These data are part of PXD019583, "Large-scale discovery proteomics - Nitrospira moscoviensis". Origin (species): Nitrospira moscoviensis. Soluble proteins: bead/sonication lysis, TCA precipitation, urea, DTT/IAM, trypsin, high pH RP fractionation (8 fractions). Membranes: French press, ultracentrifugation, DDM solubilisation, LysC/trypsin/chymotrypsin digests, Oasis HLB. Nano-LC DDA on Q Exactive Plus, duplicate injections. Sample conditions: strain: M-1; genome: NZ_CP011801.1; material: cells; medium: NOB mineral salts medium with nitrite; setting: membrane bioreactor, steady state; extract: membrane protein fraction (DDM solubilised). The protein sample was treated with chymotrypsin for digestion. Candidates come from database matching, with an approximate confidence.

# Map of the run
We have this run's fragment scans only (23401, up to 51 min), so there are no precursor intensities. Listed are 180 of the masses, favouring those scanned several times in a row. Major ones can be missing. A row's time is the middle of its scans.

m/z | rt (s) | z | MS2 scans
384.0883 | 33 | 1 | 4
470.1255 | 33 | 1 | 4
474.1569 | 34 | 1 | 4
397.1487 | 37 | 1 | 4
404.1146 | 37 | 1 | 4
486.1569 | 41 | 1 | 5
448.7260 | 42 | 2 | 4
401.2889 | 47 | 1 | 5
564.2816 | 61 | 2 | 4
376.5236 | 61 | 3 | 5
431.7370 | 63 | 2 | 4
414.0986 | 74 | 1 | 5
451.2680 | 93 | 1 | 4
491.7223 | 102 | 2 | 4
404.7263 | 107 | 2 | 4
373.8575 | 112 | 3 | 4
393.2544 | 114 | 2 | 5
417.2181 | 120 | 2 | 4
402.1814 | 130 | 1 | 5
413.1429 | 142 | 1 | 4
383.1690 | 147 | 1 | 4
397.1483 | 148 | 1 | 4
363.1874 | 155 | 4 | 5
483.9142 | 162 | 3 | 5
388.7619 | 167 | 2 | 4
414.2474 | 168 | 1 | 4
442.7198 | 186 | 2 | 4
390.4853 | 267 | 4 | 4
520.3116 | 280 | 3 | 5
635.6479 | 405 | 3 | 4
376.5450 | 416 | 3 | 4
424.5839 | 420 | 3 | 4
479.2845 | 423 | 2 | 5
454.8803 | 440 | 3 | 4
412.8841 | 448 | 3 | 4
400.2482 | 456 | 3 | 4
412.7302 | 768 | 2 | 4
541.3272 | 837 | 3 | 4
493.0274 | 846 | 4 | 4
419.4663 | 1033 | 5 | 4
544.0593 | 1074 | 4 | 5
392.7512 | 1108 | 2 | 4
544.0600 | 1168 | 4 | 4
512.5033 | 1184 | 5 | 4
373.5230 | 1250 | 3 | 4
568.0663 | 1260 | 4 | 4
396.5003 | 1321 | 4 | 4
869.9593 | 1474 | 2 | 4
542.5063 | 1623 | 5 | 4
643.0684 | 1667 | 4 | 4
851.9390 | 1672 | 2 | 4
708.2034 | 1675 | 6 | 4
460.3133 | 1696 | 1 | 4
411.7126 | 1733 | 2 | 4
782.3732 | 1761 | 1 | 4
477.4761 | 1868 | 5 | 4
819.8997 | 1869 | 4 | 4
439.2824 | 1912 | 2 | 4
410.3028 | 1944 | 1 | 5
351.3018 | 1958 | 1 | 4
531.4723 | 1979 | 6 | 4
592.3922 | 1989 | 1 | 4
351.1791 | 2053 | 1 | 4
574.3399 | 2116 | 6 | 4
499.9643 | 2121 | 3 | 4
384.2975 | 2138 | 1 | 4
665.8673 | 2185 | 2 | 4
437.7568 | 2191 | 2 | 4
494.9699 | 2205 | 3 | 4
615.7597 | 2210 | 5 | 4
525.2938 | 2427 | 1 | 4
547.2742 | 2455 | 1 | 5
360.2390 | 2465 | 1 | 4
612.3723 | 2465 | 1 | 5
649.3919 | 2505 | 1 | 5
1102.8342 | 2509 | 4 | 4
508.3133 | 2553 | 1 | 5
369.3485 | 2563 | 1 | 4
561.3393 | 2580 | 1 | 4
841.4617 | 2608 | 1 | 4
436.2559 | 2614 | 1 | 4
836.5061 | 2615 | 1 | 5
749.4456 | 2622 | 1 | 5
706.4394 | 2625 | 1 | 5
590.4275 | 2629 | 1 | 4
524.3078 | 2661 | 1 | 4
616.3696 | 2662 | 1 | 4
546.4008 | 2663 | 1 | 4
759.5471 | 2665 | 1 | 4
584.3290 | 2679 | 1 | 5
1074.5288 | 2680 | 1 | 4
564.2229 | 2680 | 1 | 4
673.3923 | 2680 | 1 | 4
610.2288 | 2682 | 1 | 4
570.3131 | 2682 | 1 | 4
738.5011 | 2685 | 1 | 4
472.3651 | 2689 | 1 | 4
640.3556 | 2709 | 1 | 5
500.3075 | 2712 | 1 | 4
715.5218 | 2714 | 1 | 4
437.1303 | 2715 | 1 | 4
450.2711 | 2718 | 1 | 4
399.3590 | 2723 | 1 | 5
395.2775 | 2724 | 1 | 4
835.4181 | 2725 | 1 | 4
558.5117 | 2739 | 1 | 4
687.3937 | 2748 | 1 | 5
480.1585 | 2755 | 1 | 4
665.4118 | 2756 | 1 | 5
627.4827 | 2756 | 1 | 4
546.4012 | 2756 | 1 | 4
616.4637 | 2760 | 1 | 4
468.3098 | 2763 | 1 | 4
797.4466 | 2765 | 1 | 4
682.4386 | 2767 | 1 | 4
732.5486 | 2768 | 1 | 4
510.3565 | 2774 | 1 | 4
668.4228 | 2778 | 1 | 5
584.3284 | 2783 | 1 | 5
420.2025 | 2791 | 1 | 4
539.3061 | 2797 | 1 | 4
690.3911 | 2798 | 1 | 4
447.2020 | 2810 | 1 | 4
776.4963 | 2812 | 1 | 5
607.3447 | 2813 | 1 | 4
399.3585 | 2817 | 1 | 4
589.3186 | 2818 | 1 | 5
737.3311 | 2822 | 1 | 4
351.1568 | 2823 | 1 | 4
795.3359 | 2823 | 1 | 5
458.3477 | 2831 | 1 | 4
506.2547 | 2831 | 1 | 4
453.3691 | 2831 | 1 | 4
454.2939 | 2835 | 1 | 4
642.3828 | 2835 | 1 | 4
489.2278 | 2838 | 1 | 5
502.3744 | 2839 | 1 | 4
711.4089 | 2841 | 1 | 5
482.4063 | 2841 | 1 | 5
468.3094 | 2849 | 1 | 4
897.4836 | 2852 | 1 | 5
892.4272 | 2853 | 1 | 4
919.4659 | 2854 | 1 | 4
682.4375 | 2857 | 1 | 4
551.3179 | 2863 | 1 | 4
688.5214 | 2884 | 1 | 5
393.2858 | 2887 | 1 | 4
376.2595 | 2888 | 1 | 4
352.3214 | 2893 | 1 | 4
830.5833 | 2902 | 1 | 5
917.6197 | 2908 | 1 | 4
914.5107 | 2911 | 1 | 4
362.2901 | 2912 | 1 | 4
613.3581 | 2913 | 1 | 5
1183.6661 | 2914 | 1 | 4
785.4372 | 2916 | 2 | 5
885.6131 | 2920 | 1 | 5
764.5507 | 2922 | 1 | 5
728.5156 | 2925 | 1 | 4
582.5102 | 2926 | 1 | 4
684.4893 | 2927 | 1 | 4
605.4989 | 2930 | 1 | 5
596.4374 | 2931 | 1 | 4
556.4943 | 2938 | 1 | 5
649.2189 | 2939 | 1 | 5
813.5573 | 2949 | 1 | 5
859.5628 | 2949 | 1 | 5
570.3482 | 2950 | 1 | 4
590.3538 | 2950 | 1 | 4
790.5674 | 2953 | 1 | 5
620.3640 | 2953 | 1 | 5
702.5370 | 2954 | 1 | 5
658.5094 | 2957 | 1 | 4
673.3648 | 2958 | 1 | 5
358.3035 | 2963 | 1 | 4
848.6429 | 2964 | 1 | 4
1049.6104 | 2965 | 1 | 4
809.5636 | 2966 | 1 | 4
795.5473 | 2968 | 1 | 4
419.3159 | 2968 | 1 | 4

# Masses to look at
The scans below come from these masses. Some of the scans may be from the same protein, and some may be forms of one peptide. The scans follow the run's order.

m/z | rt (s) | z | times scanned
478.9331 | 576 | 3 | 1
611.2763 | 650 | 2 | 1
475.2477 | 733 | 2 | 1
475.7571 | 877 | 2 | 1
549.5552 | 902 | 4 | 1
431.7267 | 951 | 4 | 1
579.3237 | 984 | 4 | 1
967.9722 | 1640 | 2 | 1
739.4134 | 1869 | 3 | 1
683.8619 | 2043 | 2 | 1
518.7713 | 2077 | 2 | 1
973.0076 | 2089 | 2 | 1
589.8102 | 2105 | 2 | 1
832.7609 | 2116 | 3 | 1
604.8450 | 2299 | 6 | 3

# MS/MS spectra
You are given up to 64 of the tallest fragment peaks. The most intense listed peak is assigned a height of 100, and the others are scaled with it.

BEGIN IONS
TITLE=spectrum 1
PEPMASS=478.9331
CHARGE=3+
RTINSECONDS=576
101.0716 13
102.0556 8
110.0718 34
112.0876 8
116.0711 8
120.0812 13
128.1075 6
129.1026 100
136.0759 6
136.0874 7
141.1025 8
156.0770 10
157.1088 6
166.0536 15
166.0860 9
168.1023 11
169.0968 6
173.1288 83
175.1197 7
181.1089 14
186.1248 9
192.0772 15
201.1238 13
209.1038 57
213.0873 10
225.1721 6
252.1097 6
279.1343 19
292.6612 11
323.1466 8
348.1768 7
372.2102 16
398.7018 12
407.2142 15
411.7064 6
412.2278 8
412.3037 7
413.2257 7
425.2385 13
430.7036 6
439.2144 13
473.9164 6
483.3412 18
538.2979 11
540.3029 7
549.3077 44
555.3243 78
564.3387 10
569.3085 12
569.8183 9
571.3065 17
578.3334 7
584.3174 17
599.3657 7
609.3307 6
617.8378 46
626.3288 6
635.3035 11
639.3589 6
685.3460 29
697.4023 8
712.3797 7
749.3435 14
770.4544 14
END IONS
Call: TVPSRVEGPVTRH - moderate
Protein: NADH-quinone oxidoreductase, membrane subunit M (nuoM, A0A0K2G6M5), if the peptide is right
Annotated peaks:
ion	m/z
imm E	102.0556
imm H	110.0718
imm R-17	112.0876
y1	156.0770
a2	173.1288
b2	201.1238
y11^3	412.2278
y3	413.2257
y10^2	569.3085
y11^2	617.8378
int. PSRVEG	626.3288

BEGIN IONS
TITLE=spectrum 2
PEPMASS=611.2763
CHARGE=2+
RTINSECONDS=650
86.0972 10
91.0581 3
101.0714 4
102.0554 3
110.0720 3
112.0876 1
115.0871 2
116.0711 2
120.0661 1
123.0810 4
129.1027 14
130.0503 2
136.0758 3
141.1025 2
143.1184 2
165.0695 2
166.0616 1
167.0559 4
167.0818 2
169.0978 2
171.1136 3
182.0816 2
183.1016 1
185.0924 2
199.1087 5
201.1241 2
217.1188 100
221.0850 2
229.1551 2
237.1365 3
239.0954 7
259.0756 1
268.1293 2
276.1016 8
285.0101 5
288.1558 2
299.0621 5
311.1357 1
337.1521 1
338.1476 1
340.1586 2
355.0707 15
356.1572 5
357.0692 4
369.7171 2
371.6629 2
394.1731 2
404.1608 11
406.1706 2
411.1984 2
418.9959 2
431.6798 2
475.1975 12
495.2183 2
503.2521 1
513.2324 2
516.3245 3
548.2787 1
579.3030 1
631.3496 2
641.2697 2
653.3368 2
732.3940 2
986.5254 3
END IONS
Call: unassigned

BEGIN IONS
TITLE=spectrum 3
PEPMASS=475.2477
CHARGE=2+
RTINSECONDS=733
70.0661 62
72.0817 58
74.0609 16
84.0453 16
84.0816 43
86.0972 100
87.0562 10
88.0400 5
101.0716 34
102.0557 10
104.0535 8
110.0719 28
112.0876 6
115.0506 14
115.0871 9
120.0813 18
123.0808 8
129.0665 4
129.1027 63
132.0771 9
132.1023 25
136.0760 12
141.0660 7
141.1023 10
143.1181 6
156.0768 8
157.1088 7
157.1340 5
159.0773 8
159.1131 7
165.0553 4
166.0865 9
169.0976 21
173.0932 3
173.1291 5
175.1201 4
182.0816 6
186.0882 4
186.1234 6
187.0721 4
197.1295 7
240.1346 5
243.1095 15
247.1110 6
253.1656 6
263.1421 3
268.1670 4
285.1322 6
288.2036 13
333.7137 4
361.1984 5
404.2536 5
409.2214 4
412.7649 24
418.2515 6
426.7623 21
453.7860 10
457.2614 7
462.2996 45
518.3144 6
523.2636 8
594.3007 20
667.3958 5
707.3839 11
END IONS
Call: GGQLANRSF - high
Protein: succinate dehydrogenase (sdhA, A0A0K2GJI6)
Annotated peaks:
ion	m/z
imm Q-17	84.0453
imm L/I	86.0972
a2	87.0562
imm Q	101.0716
imm R-17	112.0876
b2	115.0506
imm F	120.0813
y1	166.0865
b3	243.1095
y3	409.2214
y4	523.2636
y5	594.3007
y6	707.3839

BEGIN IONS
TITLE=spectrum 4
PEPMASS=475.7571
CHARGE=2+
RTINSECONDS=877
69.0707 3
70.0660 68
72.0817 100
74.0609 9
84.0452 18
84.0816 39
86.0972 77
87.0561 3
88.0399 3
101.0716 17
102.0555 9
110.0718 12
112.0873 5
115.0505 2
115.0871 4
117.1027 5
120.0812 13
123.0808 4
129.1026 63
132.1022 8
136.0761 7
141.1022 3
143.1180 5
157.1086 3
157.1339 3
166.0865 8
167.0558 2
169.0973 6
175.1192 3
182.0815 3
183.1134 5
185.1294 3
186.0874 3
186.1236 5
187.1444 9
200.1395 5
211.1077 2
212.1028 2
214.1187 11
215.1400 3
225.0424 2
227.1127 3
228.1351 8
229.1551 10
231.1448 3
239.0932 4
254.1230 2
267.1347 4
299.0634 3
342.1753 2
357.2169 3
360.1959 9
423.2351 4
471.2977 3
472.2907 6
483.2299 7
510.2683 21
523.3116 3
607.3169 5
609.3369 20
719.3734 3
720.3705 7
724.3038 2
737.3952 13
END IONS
Call: GGVQVSRTF - very high
Protein: succinate dehydrogenase (sdhA, A0A0K2GJI6)
Annotated peaks:
ion	m/z
imm V	72.0817
imm T	74.0609
imm Q-17	84.0452
a2	87.0561
imm Q	101.0716
imm R-17	112.0873
b2	115.0505
imm F	120.0812
y1	166.0865
a3	186.1236
b3	214.1187
y2	267.1347
b4	342.1753
y6-18^2	360.1959
y3	423.2351
y4	510.2683
y5	609.3369
y6-17	720.3705
y6	737.3952

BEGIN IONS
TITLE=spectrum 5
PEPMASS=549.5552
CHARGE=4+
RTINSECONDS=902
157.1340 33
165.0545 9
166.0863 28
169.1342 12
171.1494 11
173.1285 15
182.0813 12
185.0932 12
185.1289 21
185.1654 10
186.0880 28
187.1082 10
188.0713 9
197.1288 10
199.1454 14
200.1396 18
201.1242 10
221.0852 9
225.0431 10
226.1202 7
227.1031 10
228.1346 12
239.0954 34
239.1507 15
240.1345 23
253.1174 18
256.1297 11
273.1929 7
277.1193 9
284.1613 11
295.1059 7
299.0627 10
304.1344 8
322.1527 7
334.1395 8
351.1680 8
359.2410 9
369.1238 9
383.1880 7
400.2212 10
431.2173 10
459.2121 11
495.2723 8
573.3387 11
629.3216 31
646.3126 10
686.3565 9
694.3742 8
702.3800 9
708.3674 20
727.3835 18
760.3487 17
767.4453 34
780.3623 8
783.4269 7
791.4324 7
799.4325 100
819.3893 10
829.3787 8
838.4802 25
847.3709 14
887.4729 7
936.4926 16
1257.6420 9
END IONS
Call: LATTVQKPVPSHHPEVDRAL - high
Protein: succinate dehydrogenase (sdhA, A0A0K2GJI6)
Annotated peaks:
ion	m/z
a2	157.1340
b2	185.1289
int. VPS	284.1613
int. PSH	322.1527
y3	359.2410
y7^2	400.2212
int. PSHH	459.2121
y5	573.3387
y11^2	629.3216
y6	702.3800
y13^2	727.3835
y14^2	791.4324
y7	799.4325
y8	936.4926
y11	1257.6420

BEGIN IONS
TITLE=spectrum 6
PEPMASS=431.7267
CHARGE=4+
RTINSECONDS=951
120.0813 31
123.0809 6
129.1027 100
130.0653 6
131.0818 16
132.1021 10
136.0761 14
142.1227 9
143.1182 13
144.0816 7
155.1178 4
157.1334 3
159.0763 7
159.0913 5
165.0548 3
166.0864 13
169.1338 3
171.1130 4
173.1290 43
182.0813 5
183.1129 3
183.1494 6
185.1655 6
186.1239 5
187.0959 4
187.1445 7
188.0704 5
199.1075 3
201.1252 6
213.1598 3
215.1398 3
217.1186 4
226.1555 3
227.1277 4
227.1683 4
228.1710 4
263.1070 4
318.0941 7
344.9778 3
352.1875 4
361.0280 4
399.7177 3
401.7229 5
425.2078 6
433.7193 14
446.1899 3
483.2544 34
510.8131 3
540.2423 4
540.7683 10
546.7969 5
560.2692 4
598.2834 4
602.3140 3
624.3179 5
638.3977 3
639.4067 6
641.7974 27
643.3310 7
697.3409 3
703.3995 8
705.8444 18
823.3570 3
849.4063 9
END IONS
Call: LTVKSDDVPGRSRMY - very high
Protein: DNA-directed RNA polymerase subunit beta (rpoB, A0A0K2GAJ6)
Annotated peaks:
ion	m/z
imm Y	136.0761
y1	182.0813
a2	187.1445
b2	215.1398
int. SDD	318.0941
y7-17^2	425.2078
y7^2	433.7193
int. KSDD	446.1899
y8^2	483.2544
y9^2	540.7683
y10^2	598.2834
y11^2	641.7974
y12^2	705.8444
y7-17	849.4063

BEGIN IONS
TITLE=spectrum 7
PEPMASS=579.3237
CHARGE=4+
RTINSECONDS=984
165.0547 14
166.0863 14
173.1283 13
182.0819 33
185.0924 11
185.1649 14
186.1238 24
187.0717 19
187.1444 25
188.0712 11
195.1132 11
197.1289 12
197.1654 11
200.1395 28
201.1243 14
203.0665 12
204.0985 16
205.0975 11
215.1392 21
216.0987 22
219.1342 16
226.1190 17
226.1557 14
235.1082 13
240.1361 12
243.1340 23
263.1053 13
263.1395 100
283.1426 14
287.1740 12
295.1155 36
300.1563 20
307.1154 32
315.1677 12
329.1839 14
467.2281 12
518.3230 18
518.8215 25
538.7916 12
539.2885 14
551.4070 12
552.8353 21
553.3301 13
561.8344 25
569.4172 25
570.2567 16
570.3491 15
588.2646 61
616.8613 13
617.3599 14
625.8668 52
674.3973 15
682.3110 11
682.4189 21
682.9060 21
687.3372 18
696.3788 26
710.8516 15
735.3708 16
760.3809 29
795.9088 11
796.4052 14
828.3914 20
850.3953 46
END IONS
Call: KKAKLPPSGQSQLVDGKTGEPF at M+2 - high
Protein: DNA-directed RNA polymerase subunit beta (rpoB, A0A0K2GAJ6)
Annotated peaks:
ion	m/z
y1	166.0863
y2	263.1395
int. GKT	287.1740
int. SQL	329.1839
int. PPSGQ	467.2281
b10^2	518.3230
b10^2 13C	518.8215
b5-18	551.4070
b11-18^2	552.8353
b11-17^2	553.3301
b11^2	561.8344
b5	569.4172
b12-18^2	616.8613
b12-17^2	617.3599
b12^2	625.8668
b13^2	682.4189
y7	735.3708
y8	850.3953

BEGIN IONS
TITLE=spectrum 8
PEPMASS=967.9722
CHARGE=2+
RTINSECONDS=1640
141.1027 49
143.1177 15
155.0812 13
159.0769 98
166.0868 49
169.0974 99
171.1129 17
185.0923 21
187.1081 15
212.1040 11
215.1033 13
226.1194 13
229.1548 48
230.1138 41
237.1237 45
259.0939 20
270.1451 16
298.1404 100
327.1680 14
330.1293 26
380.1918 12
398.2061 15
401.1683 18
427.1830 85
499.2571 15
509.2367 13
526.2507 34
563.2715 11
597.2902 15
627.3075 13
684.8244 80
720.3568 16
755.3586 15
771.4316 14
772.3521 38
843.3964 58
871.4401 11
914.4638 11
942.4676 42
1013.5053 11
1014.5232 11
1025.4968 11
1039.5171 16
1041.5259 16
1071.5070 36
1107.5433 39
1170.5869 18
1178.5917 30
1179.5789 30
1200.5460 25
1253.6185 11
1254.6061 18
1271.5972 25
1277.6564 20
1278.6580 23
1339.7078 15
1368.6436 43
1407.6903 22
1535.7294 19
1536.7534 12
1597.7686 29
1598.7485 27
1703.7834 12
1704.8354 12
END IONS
Call: TGAPAEEVAGRGTGIDDVAF at M+2 - very high
Protein: Nicotinate-nucleotide--dimethylbenzimidazole phosphoribosyltransferase (cobT, A0A0K2GBR3)
Annotated peaks:
ion	m/z
b2	159.0769
y1	166.0868
b3-18	212.1040
int. GAP	226.1194
b3	230.1138
y2	237.1237
int. PAE	298.1404
b4	327.1680
int. AEE	330.1293
b5-18	380.1918
b5	398.2061
int. GIDD	401.1683
int. PAEE	427.1830
b6-18	509.2367
int. PAEEV	526.2507
int. PAEEVA	597.2902
b8	755.3586
b11	1039.5171
y11	1107.5433
y12	1178.5917
b13-18	1179.5789
b14	1254.6061
y13	1277.6564
y13 13C	1278.6580
y15	1535.7294
b17	1597.7686

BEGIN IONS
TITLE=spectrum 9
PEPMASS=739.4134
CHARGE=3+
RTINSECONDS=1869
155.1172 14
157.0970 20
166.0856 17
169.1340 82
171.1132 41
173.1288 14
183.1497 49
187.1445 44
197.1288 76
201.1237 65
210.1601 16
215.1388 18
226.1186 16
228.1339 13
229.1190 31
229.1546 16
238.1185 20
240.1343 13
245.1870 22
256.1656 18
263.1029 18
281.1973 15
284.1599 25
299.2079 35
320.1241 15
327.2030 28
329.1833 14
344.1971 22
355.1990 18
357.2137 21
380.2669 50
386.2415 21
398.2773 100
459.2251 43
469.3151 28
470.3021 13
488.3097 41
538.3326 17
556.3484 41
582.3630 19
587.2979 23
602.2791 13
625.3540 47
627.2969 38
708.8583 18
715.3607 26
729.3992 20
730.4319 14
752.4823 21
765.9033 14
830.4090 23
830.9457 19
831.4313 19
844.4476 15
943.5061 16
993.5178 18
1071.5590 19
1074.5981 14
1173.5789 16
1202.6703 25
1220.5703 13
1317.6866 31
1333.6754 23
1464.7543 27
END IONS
Call: GIKVASPVFDGASEKEIKDLL - very high
Protein: DNA-directed RNA polymerase subunit beta (rpoB, A0A0K2GAJ6)
Annotated peaks:
ion	m/z
b2	171.1132
y2	245.1870
b3-18	281.1973
int. SPV	284.1599
b3	299.2079
int. FDG	320.1241
b7^2	327.2030
int. PVF	344.1971
int. VASP	355.1990
y6-17^2	357.2137
b4-18	380.2669
int. KVAS	386.2415
b4	398.2773
int. PVFD	459.2251
b5	469.3151
y4-18	470.3021
y4	488.3097
b6-18	538.3326
b6	556.3484
y6	730.4319
y15^2	830.9457
y9	1074.5981
y11	1202.6703
y12	1317.6866
y13	1464.7543

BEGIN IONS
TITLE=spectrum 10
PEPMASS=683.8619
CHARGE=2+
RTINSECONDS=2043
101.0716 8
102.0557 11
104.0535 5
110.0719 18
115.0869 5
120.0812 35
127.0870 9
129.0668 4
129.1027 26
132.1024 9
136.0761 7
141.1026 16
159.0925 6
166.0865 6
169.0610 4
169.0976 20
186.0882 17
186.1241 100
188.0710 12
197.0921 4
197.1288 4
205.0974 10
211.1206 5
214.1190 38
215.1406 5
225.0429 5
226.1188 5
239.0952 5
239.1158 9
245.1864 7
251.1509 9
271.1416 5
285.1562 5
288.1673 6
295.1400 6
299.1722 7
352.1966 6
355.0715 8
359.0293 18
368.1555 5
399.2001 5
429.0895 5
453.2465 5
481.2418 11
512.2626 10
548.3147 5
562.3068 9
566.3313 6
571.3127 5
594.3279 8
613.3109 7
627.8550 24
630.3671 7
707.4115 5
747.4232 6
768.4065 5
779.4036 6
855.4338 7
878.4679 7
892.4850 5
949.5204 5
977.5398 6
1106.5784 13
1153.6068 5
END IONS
Call: NVGQILETHLGW - very high
Protein: DNA-directed RNA polymerase subunit beta (rpoB, A0A0K2GAJ6)
Annotated peaks:
ion	m/z
imm Q	101.0716
imm E	102.0557
imm H	110.0719
imm W	159.0925
a2	186.1241
b2-17	197.0921
y1	205.0974
b2	214.1190
b3	271.1416
int. VGQ	285.1562
int. GQI	299.1722
int. THL	352.1966
int. ETH	368.1555
b4	399.2001
int. LETH	481.2418
y4	512.2626
y5	613.3109
y7	855.4338
y10	1153.6068

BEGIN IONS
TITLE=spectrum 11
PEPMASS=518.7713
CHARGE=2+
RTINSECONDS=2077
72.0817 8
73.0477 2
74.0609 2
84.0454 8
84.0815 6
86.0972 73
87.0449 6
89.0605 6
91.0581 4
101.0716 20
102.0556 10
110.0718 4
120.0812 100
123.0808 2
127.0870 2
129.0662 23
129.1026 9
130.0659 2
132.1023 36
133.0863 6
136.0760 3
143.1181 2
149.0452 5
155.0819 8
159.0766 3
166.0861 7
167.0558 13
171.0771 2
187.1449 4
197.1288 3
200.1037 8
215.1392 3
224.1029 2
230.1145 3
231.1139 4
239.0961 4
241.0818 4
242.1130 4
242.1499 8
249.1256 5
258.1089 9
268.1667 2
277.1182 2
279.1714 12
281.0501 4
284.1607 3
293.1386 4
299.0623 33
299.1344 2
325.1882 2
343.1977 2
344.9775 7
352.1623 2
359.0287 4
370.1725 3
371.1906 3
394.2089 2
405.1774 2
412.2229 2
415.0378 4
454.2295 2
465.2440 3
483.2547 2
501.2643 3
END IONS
Call: GAASTLQEFL - low
Protein: DNA-directed RNA polymerase subunit beta (rpoB, A0A0K2GAJ6), if the peptide is right
Annotated peaks:
ion	m/z
imm T	74.0609
imm E-18	84.0454
imm L/I	86.0972
a2	101.0716
imm E	102.0556
imm F	120.0812
b2	129.0662
y1	132.1023
int. AS	159.0766
int. TL-28	187.1449
int. TL-18	197.1288
b3	200.1037
int. TL	215.1392
int. AAS	230.1145
int. LQ	242.1499
int. EF-28	249.1256
int. QE	258.1089
int. EF	277.1182
y2	279.1714
int. TLQ-18	325.1882
int. TLQ	343.1977
b5-18	370.1725
int. LQE	371.1906
int. QEF	405.1774
b6-18	483.2547
b6	501.2643

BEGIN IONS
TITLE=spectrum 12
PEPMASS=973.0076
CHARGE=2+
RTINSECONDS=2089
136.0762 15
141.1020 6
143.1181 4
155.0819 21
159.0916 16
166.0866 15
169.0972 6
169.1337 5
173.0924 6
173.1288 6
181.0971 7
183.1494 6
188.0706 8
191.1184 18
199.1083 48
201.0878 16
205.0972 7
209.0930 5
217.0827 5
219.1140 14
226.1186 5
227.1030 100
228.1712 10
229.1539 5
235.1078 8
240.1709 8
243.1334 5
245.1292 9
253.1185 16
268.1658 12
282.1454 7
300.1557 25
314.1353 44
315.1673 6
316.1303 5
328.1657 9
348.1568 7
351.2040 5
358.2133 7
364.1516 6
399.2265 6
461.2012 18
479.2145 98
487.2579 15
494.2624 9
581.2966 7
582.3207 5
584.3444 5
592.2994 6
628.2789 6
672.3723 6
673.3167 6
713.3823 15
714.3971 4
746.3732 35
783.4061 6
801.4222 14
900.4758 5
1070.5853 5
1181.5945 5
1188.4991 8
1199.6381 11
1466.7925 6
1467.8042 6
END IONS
Call: EAVVKGEPFLEPGLPESF - very high
Protein: DNA-directed RNA polymerase subunit beta (rpoB, A0A0K2GAJ6)
Annotated peaks:
ion	m/z
y1	166.0866
a2	173.0924
b2	201.0878
y2-18	235.1078
y2	253.1185
int. PGL	268.1658
b3-18	282.1454
b3	300.1557
int. PES	314.1353
int. KGE	315.1673
int. PFL	358.2133
y3-18	364.1516
b4	399.2265
y4-18	461.2012
y4	479.2145
int. EPFL	487.2579
int. PGLPE	494.2624
int. PGLPES	581.2966
b6	584.3444
y5	592.2994
b7	713.3823
y7	746.3732
b10	1070.5853
b11	1199.6381
b14	1466.7925
b14 13C	1467.8042

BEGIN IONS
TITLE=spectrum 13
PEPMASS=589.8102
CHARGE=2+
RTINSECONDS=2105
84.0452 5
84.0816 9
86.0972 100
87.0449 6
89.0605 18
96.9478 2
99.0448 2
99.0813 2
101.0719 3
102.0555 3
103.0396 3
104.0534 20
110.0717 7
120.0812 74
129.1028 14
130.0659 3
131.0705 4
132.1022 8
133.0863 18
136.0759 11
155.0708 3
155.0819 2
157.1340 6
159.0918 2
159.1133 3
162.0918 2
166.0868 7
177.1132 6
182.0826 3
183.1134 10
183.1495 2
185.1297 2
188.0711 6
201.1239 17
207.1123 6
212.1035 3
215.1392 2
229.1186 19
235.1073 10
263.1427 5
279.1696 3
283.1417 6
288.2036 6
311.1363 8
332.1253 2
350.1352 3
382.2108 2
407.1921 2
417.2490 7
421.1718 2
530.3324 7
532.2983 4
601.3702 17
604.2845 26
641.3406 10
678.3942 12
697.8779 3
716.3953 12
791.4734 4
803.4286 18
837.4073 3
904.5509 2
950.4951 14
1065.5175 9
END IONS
Call: LDFSDAIERL - very high
Protein: succinate dehydrogenase (sdhA, A0A0K2GJI6)
Annotated peaks:
ion	m/z
imm E-18	84.0452
imm L/I	86.0972
imm E	102.0555
imm F	120.0812
y1	132.1022
int. AI-28	157.1340
int. AI	185.1297
a2	201.1239
int. FS-28	207.1123
b2	229.1186
int. FS	235.1073
y2	288.2036
int. DFS-18	332.1253
int. DFS	350.1352
y3	417.2490
int. FSDA	421.1718
y4	530.3324
y5	601.3702
y6	716.3953
y7	803.4286
y8	950.4951
y9	1065.5175

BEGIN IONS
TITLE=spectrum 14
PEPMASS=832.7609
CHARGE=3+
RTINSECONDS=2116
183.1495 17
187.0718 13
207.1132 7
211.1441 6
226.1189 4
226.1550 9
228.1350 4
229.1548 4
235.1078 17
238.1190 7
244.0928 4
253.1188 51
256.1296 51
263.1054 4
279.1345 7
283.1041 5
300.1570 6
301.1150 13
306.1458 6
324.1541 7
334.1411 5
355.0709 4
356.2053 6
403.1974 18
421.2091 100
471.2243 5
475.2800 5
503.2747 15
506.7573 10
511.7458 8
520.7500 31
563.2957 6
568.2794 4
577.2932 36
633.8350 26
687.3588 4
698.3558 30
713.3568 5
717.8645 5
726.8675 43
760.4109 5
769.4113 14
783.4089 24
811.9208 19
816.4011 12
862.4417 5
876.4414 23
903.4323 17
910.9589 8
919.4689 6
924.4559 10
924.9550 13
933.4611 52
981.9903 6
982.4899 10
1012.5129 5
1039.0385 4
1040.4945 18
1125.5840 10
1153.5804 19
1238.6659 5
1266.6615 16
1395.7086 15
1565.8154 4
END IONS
Call: RAQFPSESHLLEGLGENPLPASF - very high
Protein: Cell division protein FtsX (NITMOv2_3560, A0A0K2GH69)
Annotated peaks:
ion	m/z
int. PL-28	183.1495
int. EG	187.0718
int. PL	211.1441
int. GLG	228.1350
y2-18	235.1078
int. PAS-18	238.1190
int. EN	244.0928
y2	253.1188
int. PAS	256.1296
int. GEN-18	283.1041
int. LEG	300.1570
int. GEN	301.1150
y3-18	306.1458
y3	324.1541
b3	356.2053
y4-18	403.1974
y4	421.2091
a4	475.2800
b4	503.2747
b9-18^2	511.7458
b9^2	520.7500
b10^2	577.2932
b11^2	633.8350
b6	687.3588
b12^2	698.3558
b13-18^2	717.8645
b13^2	726.8675
b14^2	783.4089
b15^2	811.9208
b7	816.4011
b16^2	876.4414
b8	903.4323
b17-18^2	924.4559
b17-17^2	924.9550
b17^2	933.4611
b18^2	981.9903
b18^2 13C	982.4899
b9	1040.4945
a10	1125.5840
b10	1153.5804
a11	1238.6659
b11	1266.6615
b12	1395.7086
b14	1565.8154

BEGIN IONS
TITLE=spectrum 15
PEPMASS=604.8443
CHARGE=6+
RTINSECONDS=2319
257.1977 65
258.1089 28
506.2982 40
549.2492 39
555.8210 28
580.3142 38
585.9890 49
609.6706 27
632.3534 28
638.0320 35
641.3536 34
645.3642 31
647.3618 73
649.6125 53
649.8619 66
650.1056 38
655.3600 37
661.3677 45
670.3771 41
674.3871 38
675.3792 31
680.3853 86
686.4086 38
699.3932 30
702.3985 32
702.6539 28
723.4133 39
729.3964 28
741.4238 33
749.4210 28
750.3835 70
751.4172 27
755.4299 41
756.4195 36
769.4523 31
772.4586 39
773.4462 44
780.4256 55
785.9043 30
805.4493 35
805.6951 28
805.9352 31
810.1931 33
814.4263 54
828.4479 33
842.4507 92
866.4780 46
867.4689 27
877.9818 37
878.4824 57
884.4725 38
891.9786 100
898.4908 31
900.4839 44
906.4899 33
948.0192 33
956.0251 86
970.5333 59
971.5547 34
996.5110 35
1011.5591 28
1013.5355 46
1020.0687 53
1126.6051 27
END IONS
Call: no confident match

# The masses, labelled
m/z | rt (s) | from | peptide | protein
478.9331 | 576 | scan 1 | TVPSRVEGPVTRH (uncertain) | nuoM, if the peptide is right
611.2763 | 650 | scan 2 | unknown | -
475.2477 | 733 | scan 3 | GGQLANRSF | sdhA
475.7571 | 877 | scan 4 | GGVQVSRTF | sdhA
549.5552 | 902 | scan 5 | LATTVQKPVPSHHPEVDRAL | sdhA
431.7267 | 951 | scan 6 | LTVKSDDVPGRSRMY | rpoB
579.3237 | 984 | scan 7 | KKAKLPPSGQSQLVDGKTGEPF at M+2 | rpoB
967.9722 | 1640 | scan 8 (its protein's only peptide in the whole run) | TGAPAEEVAGRGTGIDDVAF at M+2 | cobT (rests on one peptide)
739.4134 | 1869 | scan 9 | GIKVASPVFDGASEKEIKDLL | rpoB
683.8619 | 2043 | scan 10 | NVGQILETHLGW | rpoB
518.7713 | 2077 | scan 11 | GAASTLQEFL (uncertain) | rpoB, if the peptide is right
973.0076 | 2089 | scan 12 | EAVVKGEPFLEPGLPESF | rpoB
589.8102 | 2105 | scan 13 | LDFSDAIERL | sdhA
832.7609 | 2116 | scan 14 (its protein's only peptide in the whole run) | RAQFPSESHLLEGLGENPLPASF | Cell division protein FtsX (A0A0K2GH69) (rests on one peptide)
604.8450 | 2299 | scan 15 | unknown | -

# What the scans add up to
- Scans 3, 4, 5 and 13: 4 peptides of succinate dehydrogenase (sdhA, A0A0K2GJI6). These scans cover residues 139-156, 356-365 and 460-479 of its 636 residues.
- Scans 6, 7, 9, 10 and 12: 5 peptides of DNA-directed RNA polymerase subunit beta (rpoB, A0A0K2GAJ6). These scans cover residues 1136-1147, 1153-1195 and 1265-1297 of its 1318 residues. Scan 11 may belong here too.